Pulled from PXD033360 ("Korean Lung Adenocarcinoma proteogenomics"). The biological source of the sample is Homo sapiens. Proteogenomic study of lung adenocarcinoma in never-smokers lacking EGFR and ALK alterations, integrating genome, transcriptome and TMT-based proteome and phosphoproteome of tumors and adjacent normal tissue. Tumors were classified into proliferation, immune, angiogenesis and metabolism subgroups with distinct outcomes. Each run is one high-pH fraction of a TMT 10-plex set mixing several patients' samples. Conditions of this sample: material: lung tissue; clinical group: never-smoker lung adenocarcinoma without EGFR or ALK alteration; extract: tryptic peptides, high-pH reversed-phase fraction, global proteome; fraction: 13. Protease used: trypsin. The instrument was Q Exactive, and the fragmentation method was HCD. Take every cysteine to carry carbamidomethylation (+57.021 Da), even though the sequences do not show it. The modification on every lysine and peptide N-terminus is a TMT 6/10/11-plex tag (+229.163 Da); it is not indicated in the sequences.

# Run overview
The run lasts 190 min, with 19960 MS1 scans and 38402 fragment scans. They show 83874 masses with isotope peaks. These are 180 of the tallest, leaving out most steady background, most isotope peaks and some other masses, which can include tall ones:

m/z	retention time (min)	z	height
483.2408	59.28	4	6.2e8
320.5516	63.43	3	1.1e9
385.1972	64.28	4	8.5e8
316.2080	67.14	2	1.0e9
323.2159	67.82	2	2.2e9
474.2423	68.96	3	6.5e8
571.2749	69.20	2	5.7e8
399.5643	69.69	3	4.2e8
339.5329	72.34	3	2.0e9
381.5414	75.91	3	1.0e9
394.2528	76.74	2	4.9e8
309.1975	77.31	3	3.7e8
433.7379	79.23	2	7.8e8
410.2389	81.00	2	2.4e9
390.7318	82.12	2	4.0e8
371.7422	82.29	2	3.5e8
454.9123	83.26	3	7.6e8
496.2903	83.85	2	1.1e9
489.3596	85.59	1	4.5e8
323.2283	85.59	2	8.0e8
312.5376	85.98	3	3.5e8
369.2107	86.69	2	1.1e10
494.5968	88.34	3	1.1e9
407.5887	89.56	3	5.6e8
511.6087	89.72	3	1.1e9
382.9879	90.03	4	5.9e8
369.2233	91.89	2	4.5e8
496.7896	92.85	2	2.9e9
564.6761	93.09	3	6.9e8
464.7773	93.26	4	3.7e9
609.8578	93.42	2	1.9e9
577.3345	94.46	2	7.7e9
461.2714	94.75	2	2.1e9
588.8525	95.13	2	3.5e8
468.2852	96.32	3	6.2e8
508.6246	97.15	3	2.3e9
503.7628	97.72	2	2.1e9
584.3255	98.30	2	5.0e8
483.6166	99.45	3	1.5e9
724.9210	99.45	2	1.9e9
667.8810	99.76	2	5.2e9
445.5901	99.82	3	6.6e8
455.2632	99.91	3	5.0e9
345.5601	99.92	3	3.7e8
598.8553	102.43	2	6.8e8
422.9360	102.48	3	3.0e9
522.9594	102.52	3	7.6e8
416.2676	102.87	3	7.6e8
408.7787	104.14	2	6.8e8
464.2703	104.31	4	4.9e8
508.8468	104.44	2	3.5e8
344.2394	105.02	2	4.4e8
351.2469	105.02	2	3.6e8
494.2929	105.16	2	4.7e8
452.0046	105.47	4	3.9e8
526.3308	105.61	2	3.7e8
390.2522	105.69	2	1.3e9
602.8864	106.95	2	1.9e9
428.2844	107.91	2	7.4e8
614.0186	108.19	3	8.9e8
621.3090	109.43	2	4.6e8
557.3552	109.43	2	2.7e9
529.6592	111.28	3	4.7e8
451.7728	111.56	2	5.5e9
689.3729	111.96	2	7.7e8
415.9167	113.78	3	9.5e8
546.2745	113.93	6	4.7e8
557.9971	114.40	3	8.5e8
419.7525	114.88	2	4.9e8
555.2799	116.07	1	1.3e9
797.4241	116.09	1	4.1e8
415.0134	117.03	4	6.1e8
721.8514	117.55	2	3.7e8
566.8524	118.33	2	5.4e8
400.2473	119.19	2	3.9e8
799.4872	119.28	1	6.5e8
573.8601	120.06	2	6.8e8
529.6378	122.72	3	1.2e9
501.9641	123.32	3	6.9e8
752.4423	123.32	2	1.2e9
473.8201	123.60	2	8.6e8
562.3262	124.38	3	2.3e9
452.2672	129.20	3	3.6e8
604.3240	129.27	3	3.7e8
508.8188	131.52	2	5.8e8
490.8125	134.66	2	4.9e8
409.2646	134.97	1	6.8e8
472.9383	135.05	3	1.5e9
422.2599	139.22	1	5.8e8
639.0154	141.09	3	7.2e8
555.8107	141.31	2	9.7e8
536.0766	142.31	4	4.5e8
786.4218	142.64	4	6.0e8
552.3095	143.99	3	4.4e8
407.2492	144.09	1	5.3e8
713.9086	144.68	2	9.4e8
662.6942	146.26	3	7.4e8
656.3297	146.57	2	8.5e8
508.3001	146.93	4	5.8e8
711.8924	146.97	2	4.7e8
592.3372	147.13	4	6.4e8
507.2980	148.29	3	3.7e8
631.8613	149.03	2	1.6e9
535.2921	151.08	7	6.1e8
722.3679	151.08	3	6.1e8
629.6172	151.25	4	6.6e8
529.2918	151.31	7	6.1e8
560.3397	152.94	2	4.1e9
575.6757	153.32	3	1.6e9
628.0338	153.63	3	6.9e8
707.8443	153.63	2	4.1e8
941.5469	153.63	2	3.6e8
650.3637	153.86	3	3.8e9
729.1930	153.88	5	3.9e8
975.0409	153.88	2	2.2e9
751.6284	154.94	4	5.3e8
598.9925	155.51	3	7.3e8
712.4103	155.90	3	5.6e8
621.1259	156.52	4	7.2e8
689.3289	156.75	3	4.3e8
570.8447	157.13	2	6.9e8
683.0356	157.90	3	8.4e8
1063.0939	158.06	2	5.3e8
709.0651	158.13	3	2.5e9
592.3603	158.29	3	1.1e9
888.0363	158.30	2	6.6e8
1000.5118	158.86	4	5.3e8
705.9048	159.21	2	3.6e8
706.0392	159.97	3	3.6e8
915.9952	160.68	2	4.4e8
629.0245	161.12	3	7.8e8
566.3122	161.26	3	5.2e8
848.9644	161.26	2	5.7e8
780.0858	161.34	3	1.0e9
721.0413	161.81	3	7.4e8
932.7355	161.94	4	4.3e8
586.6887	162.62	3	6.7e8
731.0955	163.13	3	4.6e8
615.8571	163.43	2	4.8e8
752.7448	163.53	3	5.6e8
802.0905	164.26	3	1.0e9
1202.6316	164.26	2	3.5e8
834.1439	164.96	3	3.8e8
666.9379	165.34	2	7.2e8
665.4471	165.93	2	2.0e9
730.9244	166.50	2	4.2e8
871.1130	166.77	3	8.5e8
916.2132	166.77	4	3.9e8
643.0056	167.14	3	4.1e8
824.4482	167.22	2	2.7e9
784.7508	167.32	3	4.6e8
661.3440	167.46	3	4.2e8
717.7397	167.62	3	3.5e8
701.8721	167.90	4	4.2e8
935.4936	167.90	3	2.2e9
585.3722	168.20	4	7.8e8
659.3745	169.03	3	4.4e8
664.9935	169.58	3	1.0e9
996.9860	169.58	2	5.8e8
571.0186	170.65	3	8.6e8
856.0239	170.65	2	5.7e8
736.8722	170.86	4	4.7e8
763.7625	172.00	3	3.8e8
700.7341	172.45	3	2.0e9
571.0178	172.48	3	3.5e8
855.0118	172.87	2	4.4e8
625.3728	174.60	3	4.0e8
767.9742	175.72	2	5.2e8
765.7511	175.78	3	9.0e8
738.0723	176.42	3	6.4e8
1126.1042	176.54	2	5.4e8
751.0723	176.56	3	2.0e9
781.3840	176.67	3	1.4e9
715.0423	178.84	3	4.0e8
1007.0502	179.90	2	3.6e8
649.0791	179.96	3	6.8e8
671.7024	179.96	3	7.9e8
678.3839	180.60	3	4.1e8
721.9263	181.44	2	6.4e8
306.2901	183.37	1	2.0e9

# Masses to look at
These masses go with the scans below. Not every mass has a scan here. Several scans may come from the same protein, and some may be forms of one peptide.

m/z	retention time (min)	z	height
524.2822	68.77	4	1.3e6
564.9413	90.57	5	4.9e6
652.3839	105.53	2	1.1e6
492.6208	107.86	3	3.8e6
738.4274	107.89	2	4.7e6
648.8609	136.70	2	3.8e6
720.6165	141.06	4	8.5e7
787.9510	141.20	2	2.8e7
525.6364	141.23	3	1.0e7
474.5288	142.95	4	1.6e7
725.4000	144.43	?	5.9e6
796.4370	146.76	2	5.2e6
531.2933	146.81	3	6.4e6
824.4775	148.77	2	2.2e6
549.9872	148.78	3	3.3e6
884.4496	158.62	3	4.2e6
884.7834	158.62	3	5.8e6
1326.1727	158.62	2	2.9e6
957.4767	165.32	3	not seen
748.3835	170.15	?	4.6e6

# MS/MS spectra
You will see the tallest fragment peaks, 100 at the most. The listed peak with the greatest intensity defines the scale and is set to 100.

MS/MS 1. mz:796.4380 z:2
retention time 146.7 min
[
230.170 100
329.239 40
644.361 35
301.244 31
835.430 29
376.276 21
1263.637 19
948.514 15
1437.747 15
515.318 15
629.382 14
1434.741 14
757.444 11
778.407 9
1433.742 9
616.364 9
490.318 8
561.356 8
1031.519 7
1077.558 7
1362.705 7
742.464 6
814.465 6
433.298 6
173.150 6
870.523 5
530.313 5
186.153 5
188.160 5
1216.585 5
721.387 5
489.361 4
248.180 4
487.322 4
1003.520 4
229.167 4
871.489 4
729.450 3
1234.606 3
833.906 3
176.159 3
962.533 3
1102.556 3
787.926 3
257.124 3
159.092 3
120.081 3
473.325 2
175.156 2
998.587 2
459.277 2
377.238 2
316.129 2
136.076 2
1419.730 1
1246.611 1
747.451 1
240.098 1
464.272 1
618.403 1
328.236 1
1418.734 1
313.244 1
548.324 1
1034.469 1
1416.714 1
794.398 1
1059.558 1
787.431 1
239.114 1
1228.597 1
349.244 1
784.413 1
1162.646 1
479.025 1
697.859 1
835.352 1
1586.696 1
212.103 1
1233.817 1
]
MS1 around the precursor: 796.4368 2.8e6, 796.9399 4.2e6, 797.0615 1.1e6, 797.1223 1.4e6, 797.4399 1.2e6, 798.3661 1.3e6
Assignments:
376.276 y1
490.318 y2
561.356 y3
721.387 y4
778.407 y5
835.430 y6
948.514 y7
1077.558 y8
1263.637 y9
329.239 b1
515.318 b2
644.361 b3
757.444 b4
814.465 b5
871.489 b6
1031.519 b7
1102.556 b8
1246.611 y9-NH3
301.244 a1
487.322 a2
616.364 a3
729.450 a4
1003.520 a7
787.431 parent-H2O^2
787.926 parent-NH3^2
316.129 internal WE
159.092 imm W
230.170 tag ion
Putative peptide: VWELGGCANK (99%)
From: Signal recognition particle receptor subunit alpha (SRPRA, P08240)

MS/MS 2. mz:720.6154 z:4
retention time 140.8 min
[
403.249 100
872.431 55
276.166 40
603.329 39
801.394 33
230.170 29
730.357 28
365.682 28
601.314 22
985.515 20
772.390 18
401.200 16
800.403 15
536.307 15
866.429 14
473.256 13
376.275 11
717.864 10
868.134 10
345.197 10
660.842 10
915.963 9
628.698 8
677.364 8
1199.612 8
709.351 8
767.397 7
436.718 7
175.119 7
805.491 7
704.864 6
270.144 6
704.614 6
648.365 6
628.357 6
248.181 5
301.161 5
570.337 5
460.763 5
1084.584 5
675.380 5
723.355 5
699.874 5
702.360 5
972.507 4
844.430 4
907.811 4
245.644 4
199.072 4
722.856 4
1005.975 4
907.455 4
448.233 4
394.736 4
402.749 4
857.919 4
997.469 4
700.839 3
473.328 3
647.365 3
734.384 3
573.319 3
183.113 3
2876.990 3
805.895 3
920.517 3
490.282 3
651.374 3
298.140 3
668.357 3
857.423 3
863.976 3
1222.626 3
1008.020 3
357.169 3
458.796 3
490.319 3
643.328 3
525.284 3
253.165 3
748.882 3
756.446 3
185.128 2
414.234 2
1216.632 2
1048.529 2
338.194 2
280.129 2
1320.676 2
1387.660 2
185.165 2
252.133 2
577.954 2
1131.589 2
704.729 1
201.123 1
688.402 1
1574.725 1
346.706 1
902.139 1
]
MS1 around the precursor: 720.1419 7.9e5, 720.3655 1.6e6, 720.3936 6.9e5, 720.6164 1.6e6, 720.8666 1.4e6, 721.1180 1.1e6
Assignments:
376.275 y1
536.307 y2
346.706 y3^2
805.491 y4
403.249 y4^2
920.517 y5
460.763 y5^2
525.284 y6^2
603.329 y8^2
1320.676 y9
660.842 y9^2
717.864 y10^2
767.397 y11^2
345.197 b1
473.256 b2
601.314 b3
730.357 b4
801.394 b5
872.431 b6
985.515 b7
1084.584 b8
1199.612 b9
675.380 y3-NH3
338.194 y3-NH3^2
394.736 y4-NH3^2
709.351 y10-NH3^2
573.319 a3
702.360 a4
704.614 parent-CH4SO^4
185.128 internal AL
230.170 tag ion
704.864 parent-CH4SO^4+i
Putative peptide: DQQEAALVDM(ox)VNDGVEDLRCK (99%)
From: Glutathione S-transferase P (GSTP1, P09211)

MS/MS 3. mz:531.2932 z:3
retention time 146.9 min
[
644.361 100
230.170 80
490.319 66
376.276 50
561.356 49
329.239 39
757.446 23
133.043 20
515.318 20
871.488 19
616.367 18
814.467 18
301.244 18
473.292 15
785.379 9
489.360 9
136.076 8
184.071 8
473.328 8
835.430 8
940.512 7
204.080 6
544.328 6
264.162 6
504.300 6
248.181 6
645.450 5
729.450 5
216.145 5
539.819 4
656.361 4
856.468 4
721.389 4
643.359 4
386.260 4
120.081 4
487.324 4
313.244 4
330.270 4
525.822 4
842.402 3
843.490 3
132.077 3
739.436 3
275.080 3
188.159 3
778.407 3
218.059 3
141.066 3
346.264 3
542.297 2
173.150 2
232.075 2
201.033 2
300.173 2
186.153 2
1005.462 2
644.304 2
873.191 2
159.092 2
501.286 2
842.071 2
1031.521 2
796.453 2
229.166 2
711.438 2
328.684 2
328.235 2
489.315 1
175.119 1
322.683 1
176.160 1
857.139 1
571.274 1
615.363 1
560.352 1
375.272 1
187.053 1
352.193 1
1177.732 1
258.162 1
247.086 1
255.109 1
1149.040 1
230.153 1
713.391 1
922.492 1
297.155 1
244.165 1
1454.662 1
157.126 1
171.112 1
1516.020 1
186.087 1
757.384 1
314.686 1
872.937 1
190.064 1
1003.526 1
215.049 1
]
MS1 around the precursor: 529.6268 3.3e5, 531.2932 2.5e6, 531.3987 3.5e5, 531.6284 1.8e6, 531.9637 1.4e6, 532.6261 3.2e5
The same neutral mass as scan 1, at another charge and at about the same time. Shared peaks include that scan's b6, b7, y1, y2, y3, y4, y5 and y6.
Assignments:
376.276 y1
490.319 y2
561.356 y3
721.389 y4
778.407 y5
835.430 y6
329.239 b1
515.318 b2
644.361 b3
757.446 b4
814.467 b5
871.488 b6
1031.521 b7
473.292 y2-NH3
544.328 y3-NH3
739.436 b4-H2O
796.453 b5-H2O
301.244 a1
487.324 a2
616.367 a3
729.450 a4
843.490 a6
1003.526 a7
171.112 internal LG
186.087 internal AN
190.064 internal GC-CO
204.080 internal CA-CO
218.059 internal GC
232.075 internal CA
275.080 internal GGC
133.043 imm C(cam)
159.092 imm W
230.170 tag ion
Putative peptide: VWELGGCANK (99%)
From: Signal recognition particle receptor subunit alpha (SRPRA, P08240)

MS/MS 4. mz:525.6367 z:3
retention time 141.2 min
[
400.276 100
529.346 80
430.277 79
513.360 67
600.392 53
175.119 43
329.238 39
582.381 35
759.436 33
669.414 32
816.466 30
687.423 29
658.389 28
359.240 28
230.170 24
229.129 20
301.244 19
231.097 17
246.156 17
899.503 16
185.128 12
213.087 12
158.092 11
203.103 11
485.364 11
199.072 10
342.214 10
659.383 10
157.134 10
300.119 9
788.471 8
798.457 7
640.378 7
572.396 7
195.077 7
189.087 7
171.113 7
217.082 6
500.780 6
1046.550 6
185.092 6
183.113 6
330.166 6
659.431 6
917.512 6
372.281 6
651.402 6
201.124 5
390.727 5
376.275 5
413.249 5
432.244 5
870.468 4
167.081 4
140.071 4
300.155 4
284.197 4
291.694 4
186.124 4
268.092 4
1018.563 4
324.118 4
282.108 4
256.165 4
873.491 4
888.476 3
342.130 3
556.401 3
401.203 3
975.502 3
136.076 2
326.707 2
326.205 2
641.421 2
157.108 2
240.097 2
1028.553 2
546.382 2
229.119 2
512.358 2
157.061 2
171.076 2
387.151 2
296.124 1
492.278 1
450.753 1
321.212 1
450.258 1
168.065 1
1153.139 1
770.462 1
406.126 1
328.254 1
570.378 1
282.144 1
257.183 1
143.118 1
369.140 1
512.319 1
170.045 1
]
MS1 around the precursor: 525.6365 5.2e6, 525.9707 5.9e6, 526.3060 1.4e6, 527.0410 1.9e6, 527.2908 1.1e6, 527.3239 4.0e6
Assignments:
175.119 y1
246.156 y2
359.240 y3
430.277 y4
529.346 y5
658.389 y6
759.436 y7
888.476 y8
975.502 y9
329.238 b1
400.276 b2
513.360 b3
600.392 b4
687.423 b5
816.466 b6
917.512 b7
1046.550 b8
157.108 y1-H2O
158.092 y1-NH3
229.129 y2-NH3
342.214 y3-NH3
413.249 y4-NH3
512.319 y5-NH3
640.378 y6-H2O
870.468 y8-H2O
582.381 b4-H2O
669.414 b5-H2O
798.457 b6-H2O
899.503 b7-H2O
1028.553 b8-H2O
301.244 a1
372.281 a2
485.364 a3
572.396 a4
659.431 a5
788.471 a6
1018.563 a8
143.118 internal VA-CO
157.134 internal AL-CO
171.113 internal VA
183.113 internal LS-H2O
185.128 internal AL
189.087 internal SE-CO
199.072 internal SE-H2O
201.124 internal LS
203.103 internal ET-CO
213.087 internal ET-H2O
217.082 internal SE
229.119 internal EV
231.097 internal ET
256.165 internal ALA
282.144 internal EVA-H2O
284.197 internal VAL
300.155 internal EVA
330.166 internal TEV
401.203 internal TEVA
230.170 tag ion
Putative peptide: VALSSETEVALAR (99%)
From: Microtubule-associated protein 4 (MAP4, P27816)

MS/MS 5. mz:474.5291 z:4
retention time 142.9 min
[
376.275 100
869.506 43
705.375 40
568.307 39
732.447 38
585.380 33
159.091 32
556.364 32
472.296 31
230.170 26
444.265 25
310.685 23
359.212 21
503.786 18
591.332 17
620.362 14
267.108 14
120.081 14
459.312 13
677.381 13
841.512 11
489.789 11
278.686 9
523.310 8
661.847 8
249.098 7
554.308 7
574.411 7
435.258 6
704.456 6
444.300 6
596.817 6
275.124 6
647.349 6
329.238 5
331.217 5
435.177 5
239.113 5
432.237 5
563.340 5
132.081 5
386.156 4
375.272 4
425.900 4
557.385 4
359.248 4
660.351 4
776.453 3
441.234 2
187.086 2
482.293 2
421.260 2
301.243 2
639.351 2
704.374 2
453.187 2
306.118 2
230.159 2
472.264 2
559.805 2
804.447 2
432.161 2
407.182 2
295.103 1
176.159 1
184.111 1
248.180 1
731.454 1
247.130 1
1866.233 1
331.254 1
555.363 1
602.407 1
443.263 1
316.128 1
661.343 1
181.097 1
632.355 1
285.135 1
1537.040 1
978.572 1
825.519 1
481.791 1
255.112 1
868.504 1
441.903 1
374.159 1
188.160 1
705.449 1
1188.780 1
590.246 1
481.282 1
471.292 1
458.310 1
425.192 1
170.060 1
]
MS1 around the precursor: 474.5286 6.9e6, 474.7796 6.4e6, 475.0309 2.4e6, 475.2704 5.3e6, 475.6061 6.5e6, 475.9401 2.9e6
Assignments:
376.275 y1
574.411 y3
359.212 b1
472.296 b2
585.380 b3
732.447 b4
869.506 b5
435.258 b5^2
503.786 b6^2
568.307 b7^2
661.343 b8^2
441.234 b8^3
359.248 y1-NH3
647.349 y8-NH3^2
331.217 a1
444.300 a2
557.385 a3
704.456 a4
841.512 a5
239.113 internal HE-CO
247.130 internal HH-CO
249.098 internal HE-H2O
267.108 internal HE
275.124 internal HH
285.135 internal FH
316.128 internal EW
435.177 internal HEW-H2O
453.187 internal HEW
590.246 internal HHEW
120.081 imm F
159.091 imm W
230.170 tag ion
Putative peptide: ELLFHHEWVVK (99%)
From: Transportin-1 (TNPO1, Q92973)
Likely interfering peptide: VDFNVPM(ox)K, charge 3, m/z 475.27; its peaks: b2 444.265, y2 523.310, b3 591.332, y3 620.362, b4 705.375, b5 804.447

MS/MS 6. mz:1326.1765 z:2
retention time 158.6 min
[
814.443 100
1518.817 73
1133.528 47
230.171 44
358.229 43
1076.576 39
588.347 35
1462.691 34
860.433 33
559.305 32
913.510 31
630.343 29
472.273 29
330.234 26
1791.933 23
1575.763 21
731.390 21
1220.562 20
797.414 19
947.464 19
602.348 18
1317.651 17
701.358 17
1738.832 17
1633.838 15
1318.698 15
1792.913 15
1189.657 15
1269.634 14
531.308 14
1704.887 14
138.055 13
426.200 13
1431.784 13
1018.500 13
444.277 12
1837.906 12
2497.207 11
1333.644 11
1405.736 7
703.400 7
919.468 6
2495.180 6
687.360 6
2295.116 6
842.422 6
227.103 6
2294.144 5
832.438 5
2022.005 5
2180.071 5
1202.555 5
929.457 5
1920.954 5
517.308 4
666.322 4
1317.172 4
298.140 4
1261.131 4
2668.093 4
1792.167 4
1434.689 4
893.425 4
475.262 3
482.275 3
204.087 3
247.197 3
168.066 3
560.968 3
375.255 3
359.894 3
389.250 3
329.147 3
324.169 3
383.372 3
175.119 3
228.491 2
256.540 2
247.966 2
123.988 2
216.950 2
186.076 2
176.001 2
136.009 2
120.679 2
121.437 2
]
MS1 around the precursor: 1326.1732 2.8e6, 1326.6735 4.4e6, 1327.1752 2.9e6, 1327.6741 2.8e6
Assignments:
389.250 y3
517.308 y4
588.347 y5
814.443 y7
913.510 y8
1076.576 y9
1189.657 y10
1318.698 y11
1431.784 y12
1518.817 y13
1633.838 y14
1704.887 y15
1920.954 y17
2022.005 y18
2180.071 y20
358.229 b1
472.273 b2
559.305 b3
630.343 b4
731.390 b5
860.433 b6
947.464 b7
1018.500 b8
1133.528 b9
1220.562 b10
1333.644 b11
1462.691 b12
1575.763 b13
1738.832 b14
1837.906 b15
797.414 y7-NH3
842.422 b6-H2O
929.457 b7-H2O
1202.555 b10-H2O
330.234 a1
444.277 a2
531.308 a3
602.348 a4
832.438 a6
919.468 a7
1434.689 a12
1317.172 parent-H2O^2
1317.651 parent-NH3^2
227.103 internal PE
298.140 internal PEA
329.147 internal EAQ
426.200 internal PEAQ
230.171 tag ion
Putative peptide: QNSATESADSIEIYVPEAQTRL (99%)
From: Disks large-associated protein 4 (DLGAP4, Q9Y2H0)

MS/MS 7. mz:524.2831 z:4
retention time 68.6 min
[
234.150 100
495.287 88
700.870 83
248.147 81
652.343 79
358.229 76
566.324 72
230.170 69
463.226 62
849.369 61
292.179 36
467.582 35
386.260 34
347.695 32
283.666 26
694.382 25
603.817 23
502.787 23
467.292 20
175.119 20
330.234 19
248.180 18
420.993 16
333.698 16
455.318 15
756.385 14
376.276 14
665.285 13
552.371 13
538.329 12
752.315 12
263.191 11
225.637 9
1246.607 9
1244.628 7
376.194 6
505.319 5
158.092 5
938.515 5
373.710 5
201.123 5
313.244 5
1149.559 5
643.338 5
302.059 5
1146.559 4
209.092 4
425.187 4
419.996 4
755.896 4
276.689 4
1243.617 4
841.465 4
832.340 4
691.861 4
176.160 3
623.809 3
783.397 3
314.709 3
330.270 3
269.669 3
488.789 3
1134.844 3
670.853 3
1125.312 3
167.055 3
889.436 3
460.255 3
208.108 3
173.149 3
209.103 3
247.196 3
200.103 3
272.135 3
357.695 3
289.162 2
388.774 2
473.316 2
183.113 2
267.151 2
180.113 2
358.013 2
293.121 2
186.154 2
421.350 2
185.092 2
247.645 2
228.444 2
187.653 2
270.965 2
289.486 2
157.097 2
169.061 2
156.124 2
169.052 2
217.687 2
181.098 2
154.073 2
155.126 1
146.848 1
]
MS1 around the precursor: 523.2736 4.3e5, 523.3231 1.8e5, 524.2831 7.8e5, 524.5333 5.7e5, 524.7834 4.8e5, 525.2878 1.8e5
Assignments:
175.119 y1
289.162 y3
376.194 y4
463.226 y5
665.285 y7
752.315 y8
849.369 y9
425.187 y9^2
603.817 y10^2
652.343 y11^2
700.870 y12^2
467.582 y12^3
358.229 b1
495.287 b2
248.147 b2^2
566.324 b3
283.666 b3^2
694.382 b4
347.695 b4^2
158.092 y1-NH3
272.135 y3-NH3
832.340 y9-NH3
643.338 y11-H2O^2
691.861 y12-H2O^2
755.896 y13-H2O^2
756.385 y13-NH3^2
330.234 a1
467.292 a2
538.329 a3
157.097 internal PS-CO
185.092 internal PS
200.103 internal AQ
209.103 internal HA
455.318 internal PK
552.371 internal PPK
841.465 internal PKPSSD
230.170 tag ion
Putative peptide: QHAQPPKPSSDSSGGR (99%)
From: TBC domain-containing protein kinase-like protein (TBCK, Q8TEA7)

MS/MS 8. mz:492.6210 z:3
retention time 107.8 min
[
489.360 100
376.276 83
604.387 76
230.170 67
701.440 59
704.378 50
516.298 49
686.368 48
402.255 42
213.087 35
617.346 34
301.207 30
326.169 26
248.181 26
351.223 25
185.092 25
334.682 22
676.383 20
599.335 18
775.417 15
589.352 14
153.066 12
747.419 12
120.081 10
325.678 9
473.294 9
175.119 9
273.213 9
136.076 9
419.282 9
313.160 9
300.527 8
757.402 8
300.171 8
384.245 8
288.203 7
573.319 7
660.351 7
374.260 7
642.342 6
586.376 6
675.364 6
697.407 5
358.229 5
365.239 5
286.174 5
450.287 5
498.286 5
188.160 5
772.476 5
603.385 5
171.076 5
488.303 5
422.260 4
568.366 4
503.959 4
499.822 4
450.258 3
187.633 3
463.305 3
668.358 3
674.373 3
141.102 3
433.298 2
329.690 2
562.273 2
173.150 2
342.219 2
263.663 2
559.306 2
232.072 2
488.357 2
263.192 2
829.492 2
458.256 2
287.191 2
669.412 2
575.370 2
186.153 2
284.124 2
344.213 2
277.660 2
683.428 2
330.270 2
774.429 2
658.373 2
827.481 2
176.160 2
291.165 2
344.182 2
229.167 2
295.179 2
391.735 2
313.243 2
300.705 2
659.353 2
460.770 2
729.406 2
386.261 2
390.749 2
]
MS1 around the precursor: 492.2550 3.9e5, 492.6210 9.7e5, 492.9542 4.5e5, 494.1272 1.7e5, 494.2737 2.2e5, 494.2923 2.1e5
Assignments:
376.276 y1
489.360 y2
604.387 y3
701.440 y4
351.223 y4^2
772.476 y5
301.207 b1
402.255 b2
516.298 b3
617.346 b4
704.378 b5
775.417 b6
586.376 y3-H2O
683.428 y4-H2O
342.219 y4-H2O^2
384.245 b2-H2O
498.286 b3-H2O
599.335 b4-H2O
686.368 b5-H2O
757.402 b6-H2O
273.213 a1
374.260 a2
488.303 a3
589.352 a4
676.383 a5
747.419 a6
185.092 internal PD-CO
213.087 internal PD
284.124 internal APD
326.169 internal PDL
230.170 tag ion
Putative peptide: ATNTSAPDLK (99%)
From: Microtubule-associated protein 4 (MAP4, P27816)

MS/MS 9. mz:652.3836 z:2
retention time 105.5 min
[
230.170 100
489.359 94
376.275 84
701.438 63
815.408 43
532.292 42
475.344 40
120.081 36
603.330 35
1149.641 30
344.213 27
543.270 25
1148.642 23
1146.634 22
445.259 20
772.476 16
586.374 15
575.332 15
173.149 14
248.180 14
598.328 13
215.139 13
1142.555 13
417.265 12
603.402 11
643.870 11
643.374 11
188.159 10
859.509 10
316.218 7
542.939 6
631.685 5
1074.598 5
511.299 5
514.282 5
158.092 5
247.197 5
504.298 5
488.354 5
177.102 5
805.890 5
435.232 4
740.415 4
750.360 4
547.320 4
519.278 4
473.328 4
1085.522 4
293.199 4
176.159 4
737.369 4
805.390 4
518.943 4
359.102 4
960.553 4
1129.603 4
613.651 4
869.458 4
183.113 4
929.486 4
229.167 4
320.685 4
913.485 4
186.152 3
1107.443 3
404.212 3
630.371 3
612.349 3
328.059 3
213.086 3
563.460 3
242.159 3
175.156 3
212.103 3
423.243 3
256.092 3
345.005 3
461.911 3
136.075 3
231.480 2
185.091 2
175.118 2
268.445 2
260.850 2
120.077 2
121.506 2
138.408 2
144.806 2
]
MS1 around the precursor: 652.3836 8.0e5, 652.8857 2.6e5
Against scan 8, this peptide measures about 172.09 Da lighter. The peaks in common include scan 8's y1, y2, y4 and y5. Shifted by that mass: that scan's b3 to 344.213 (b1 here), b4 to 445.259 (b2 here), b5 to 532.292 (b3 here), b6 to 603.330 (b4 here).
Assignments:
376.275 y1
489.359 y2
701.438 y4
772.476 y5
859.509 y6
960.553 y7
344.213 b1
445.259 b2
532.292 b3
603.330 b4
815.408 b6
586.374 y3-H2O
514.282 b3-H2O
316.218 a1
417.265 a2
504.298 a3
575.332 a4
643.374 parent-H2O^2
643.870 parent-NH3^2
185.091 internal PD-CO
213.086 internal PD
230.170 tag ion
Putative peptide: NTSAPDLK (99%)
From: Microtubule-associated protein 4 (MAP4, P27816)

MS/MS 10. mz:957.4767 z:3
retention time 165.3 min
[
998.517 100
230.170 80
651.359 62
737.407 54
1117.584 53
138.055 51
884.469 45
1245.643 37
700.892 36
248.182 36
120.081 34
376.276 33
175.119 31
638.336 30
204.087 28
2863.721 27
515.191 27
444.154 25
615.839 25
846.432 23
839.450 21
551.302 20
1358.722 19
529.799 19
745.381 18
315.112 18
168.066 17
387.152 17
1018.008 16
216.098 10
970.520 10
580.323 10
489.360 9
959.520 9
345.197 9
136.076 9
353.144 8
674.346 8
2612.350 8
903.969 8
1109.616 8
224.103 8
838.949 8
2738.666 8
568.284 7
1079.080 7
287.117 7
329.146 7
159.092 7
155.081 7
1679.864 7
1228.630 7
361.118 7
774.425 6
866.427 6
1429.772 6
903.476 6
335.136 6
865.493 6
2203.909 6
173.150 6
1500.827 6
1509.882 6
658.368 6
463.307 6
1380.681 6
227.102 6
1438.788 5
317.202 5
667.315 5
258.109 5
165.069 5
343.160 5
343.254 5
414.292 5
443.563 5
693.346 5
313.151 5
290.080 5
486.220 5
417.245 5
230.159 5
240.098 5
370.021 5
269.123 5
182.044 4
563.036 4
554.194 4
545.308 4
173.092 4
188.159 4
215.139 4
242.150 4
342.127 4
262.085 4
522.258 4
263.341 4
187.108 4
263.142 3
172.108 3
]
Assignments:
175.119 y1
417.245 y3
545.308 y4
674.346 y5
745.381 y6
846.432 y7
959.520 y8
1117.584 y10
1245.643 y11
1358.722 y12
1429.772 y13
317.202 b1
551.302 b3
638.336 b4
737.407 b5
884.469 b6
998.517 b7
1228.630 y11-NH3
970.520 a7
269.123 internal NPG
315.112 internal PGC
329.146 internal AEQ
361.118 internal CEA
444.154 internal PGCE
515.191 internal PGCEA
120.081 imm F
136.076 imm Y
230.170 tag ion
Putative peptide: SAYSVFNPGCEAIQGTLTAEQLER (99%)
From: SAYSvFN domain-containing protein 1 (SAYSD1, Q9NPB0)

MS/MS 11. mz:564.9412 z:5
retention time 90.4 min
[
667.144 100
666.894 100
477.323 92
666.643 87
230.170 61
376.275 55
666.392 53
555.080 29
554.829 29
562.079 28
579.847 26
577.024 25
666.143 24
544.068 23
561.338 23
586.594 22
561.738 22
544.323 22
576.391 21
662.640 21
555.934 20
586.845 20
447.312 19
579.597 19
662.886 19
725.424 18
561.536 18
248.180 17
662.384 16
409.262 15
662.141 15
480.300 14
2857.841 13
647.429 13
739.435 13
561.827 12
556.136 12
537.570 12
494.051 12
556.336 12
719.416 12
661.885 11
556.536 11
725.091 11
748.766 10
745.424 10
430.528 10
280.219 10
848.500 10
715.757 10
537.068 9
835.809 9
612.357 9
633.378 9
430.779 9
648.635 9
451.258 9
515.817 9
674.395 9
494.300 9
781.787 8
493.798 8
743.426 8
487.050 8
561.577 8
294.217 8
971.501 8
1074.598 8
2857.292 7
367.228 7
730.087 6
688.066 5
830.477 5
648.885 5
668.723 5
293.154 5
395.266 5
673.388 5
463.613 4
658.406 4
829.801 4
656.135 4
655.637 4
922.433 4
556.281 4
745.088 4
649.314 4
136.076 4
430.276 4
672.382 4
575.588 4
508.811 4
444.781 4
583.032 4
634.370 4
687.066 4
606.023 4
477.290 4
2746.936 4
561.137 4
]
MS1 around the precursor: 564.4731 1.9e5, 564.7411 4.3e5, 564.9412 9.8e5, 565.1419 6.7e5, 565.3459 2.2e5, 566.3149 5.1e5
Assignments:
376.275 y1
477.323 y2
576.391 y3
647.429 y4
848.500 y6
1074.598 y8
745.088 y17^3
294.217 b1^2
409.262 b3^2
444.781 b4^2
480.300 b5^2
515.817 b6^2
463.613 b9^3
725.091 b14^3
748.766 b15^3
781.787 b16^3
561.137 parent-H2O^5
561.338 parent-NH3^5
230.170 tag ion
561.536 parent-NH3^5+i
561.738 parent-NH3^5+2i
725.424 b14^3+i
745.424 y17^3+i
Putative peptide: KTEAAATTRKPESNAVTK with an M+1 precursor (99%)
From: Microtubule-associated protein 4 (MAP4, P27816)

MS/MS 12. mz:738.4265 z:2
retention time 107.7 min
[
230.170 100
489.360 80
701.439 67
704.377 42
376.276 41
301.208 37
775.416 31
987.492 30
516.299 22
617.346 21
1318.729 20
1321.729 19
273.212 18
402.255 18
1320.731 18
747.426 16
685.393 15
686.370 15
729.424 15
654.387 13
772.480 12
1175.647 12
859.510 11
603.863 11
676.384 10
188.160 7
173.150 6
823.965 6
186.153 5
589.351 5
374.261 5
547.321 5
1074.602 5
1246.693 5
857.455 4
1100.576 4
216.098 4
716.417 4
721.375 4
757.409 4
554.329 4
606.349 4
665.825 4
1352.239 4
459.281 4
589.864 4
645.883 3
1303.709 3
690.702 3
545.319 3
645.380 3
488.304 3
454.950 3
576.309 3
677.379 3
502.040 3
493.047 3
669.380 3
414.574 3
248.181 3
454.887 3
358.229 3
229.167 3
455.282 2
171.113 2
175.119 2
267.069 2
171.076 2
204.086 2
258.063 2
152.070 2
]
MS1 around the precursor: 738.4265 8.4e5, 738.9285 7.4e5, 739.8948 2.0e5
The same neutral mass as scan 8, in a different charge state and at about the same time. Recurring here: scan 8's b3, b4, b5, b6, y1, y2, y4 and y5.
Assignments:
376.276 y1
489.360 y2
701.439 y4
772.480 y5
859.510 y6
1074.602 y8
1175.647 y9
301.208 b1
402.255 b2
516.299 b3
617.346 b4
704.377 b5
775.416 b6
987.492 b8
1100.576 b9
686.370 b5-H2O
757.409 b6-H2O
273.212 a1
374.261 a2
488.304 a3
589.351 a4
676.384 a5
729.424 parent-H2O^2
216.098 internal TN
230.170 tag ion
Putative peptide: ATNTSAPDLK (99%)
From: Microtubule-associated protein 4 (MAP4, P27816)

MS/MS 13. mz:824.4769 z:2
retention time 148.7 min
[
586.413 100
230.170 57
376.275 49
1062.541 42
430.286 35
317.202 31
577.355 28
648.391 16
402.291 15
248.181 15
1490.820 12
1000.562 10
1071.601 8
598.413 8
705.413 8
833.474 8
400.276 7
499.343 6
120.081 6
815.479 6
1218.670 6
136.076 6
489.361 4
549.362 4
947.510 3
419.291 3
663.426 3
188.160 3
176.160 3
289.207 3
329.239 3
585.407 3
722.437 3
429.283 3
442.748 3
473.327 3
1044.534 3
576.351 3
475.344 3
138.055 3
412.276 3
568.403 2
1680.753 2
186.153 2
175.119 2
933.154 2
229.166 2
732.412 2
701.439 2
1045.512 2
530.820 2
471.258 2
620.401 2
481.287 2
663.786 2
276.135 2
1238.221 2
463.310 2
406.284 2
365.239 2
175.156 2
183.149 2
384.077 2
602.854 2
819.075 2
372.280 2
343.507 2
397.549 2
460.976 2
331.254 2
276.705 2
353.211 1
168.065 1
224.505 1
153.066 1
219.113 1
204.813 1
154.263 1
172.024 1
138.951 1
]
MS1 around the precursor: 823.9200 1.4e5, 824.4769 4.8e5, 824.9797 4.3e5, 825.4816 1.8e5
Assignments:
376.275 y1
489.361 y2
586.413 y3
701.439 y4
815.479 y5
1000.562 y7
1071.601 y8
1218.670 y9
317.202 b1
430.286 b2
577.355 b3
648.391 b4
705.413 b5
833.474 b6
947.510 b7
1062.541 b8
568.403 y3-H2O
412.276 b2-H2O
1044.534 b8-H2O
1045.512 b8-NH3
289.207 a1
402.291 a2
549.362 a3
620.401 a4
219.113 internal FA
276.135 internal FAG
120.081 imm F
230.170 tag ion
Putative peptide: SIFAGQNDPLK (99%)
From: Microtubule-associated protein 4 (MAP4, P27816)

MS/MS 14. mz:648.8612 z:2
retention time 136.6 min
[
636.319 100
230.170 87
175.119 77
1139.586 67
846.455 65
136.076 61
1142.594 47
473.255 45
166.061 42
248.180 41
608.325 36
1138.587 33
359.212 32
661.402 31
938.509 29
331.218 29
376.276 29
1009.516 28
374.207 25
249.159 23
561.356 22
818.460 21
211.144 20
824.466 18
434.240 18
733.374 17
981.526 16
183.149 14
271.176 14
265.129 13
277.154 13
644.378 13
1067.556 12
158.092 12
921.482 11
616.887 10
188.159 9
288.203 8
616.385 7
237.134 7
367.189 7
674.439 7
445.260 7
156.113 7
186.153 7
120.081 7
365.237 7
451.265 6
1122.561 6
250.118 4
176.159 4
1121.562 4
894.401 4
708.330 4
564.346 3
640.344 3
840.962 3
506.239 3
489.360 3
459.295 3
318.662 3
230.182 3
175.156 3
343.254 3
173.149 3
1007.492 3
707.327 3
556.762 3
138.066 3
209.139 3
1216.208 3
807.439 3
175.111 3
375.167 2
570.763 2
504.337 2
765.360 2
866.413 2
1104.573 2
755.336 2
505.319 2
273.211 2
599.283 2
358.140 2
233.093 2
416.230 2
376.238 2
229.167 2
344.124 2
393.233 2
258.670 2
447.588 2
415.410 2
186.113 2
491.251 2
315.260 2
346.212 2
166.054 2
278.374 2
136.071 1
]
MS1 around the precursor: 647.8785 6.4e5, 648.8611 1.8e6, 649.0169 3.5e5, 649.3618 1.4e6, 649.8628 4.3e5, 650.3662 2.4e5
Assignments:
175.119 y1
288.203 y2
451.265 y3
564.346 y4
661.402 y5
824.466 y6
938.509 y7
359.212 b1
473.255 b2
636.319 b3
733.374 b4
846.455 b5
1009.516 b6
158.092 y1-NH3
271.176 y2-NH3
434.240 y3-NH3
644.378 y5-NH3
807.439 y6-NH3
921.482 y7-NH3
331.218 a1
445.260 a2
608.325 a3
818.460 a5
981.526 a6
640.344 parent-NH3^2
183.149 internal PL-CO
211.144 internal PL
249.159 internal LY-CO
277.154 internal LY
374.207 internal YPL
375.167 internal NYP
136.076 imm Y
230.170 tag ion
Putative peptide: ENYPLYIR (99%)
From: Trafficking protein particle complex subunit 2-like protein (TRAPPC2L, Q9UL33)

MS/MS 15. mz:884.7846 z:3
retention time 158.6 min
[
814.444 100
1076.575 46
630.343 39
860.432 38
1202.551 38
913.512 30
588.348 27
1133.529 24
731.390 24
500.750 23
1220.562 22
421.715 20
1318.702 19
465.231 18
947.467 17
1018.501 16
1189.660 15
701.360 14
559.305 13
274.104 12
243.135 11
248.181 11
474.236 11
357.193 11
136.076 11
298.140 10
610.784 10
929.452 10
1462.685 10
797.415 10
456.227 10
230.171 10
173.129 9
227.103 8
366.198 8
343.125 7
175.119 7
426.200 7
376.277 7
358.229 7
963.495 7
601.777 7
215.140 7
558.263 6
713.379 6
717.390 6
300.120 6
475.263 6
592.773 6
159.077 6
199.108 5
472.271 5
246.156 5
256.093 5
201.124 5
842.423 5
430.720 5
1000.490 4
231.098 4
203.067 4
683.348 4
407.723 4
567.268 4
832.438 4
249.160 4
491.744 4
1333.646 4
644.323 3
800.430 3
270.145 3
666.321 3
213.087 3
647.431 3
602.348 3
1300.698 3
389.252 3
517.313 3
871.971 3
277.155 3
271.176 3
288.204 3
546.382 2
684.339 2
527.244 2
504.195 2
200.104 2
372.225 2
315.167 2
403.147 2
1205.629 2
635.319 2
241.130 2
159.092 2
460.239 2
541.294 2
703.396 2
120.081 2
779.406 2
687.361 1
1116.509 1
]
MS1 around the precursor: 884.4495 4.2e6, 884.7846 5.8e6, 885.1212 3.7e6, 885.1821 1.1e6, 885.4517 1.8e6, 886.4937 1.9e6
Assignments:
288.204 y2
389.252 y3
517.313 y4
588.348 y5
717.390 y6
814.444 y7
407.723 y7^2
913.512 y8
1076.575 y9
1189.660 y10
1318.702 y11
358.229 b1
472.271 b2
559.305 b3
630.343 b4
731.390 b5
860.432 b6
947.467 b7
1018.501 b8
1133.529 b9
1220.562 b10
1333.646 b11
1462.685 b12
271.176 y2-NH3
372.225 y3-NH3
797.415 y7-NH3
1300.698 y11-H2O
541.294 b3-H2O
713.379 b5-H2O
842.423 b6-H2O
929.452 b7-H2O
1000.490 b8-H2O
1116.509 b9-NH3
1202.551 b10-H2O
602.348 a4
703.396 a5
832.438 a6
159.077 internal SA
173.129 internal SI-CO
199.108 internal PE-CO
200.104 internal AQ
201.124 internal SI
203.067 internal DS
213.087 internal TE-H2O
215.140 internal IE-CO
227.103 internal PE
231.098 internal TE
243.135 internal IE
249.160 internal IY-CO
256.093 internal SAD-H2O
274.104 internal SAD
277.155 internal IY
298.140 internal PEA
403.147 internal ESAD
426.200 internal PEAQ
527.244 internal PEAQT
683.348 internal PEAQTR
136.076 imm Y
230.171 tag ion
Putative peptide: QNSATESADSIEIYVPEAQTRL with an M+1 precursor (99%)
From: Disks large-associated protein 4 (DLGAP4, Q9Y2H0)

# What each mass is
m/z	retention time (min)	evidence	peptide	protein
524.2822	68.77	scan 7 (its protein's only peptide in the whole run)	QHAQPPKPSSDSSGGR	TBCK (rests on one peptide)
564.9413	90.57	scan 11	KTEAAATTRKPESNAVTK with an M+1 precursor	MAP4
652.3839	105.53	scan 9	NTSAPDLK	MAP4
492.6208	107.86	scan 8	ATNTSAPDLK	MAP4
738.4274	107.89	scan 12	ATNTSAPDLK	MAP4
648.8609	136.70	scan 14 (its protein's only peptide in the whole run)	ENYPLYIR	TRAPPC2L (rests on one peptide)
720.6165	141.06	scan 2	DQQEAALVDM(ox)VNDGVEDLRCK	GSTP1
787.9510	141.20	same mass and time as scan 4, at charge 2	VALSSETEVALAR	MAP4
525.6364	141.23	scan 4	VALSSETEVALAR	MAP4
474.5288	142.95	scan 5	ELLFHHEWVVK	TNPO1
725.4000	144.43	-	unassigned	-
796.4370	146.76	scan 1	VWELGGCANK	SRPRA
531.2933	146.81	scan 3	VWELGGCANK	SRPRA
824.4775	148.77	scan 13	SIFAGQNDPLK	MAP4
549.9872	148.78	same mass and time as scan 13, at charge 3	SIFAGQNDPLK	MAP4
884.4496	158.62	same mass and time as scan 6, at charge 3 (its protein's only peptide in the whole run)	QNSATESADSIEIYVPEAQTRL	DLGAP4 (rests on one peptide)
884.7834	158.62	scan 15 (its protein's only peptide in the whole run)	QNSATESADSIEIYVPEAQTRL with an M+1 precursor	DLGAP4 (rests on one peptide)
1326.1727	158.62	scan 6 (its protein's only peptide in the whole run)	QNSATESADSIEIYVPEAQTRL	DLGAP4 (rests on one peptide)
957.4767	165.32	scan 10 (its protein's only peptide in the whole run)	SAYSVFNPGCEAIQGTLTAEQLER	SAYSD1 (rests on one peptide)
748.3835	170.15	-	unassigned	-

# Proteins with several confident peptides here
- Scans 4, 8, 9, 11, 12 and 13: 5 peptides of Microtubule-associated protein 4 (MAP4, P27816). These scans cover residues 163-173, 436-448, 924-933 and 959-976 of its 1152 residues.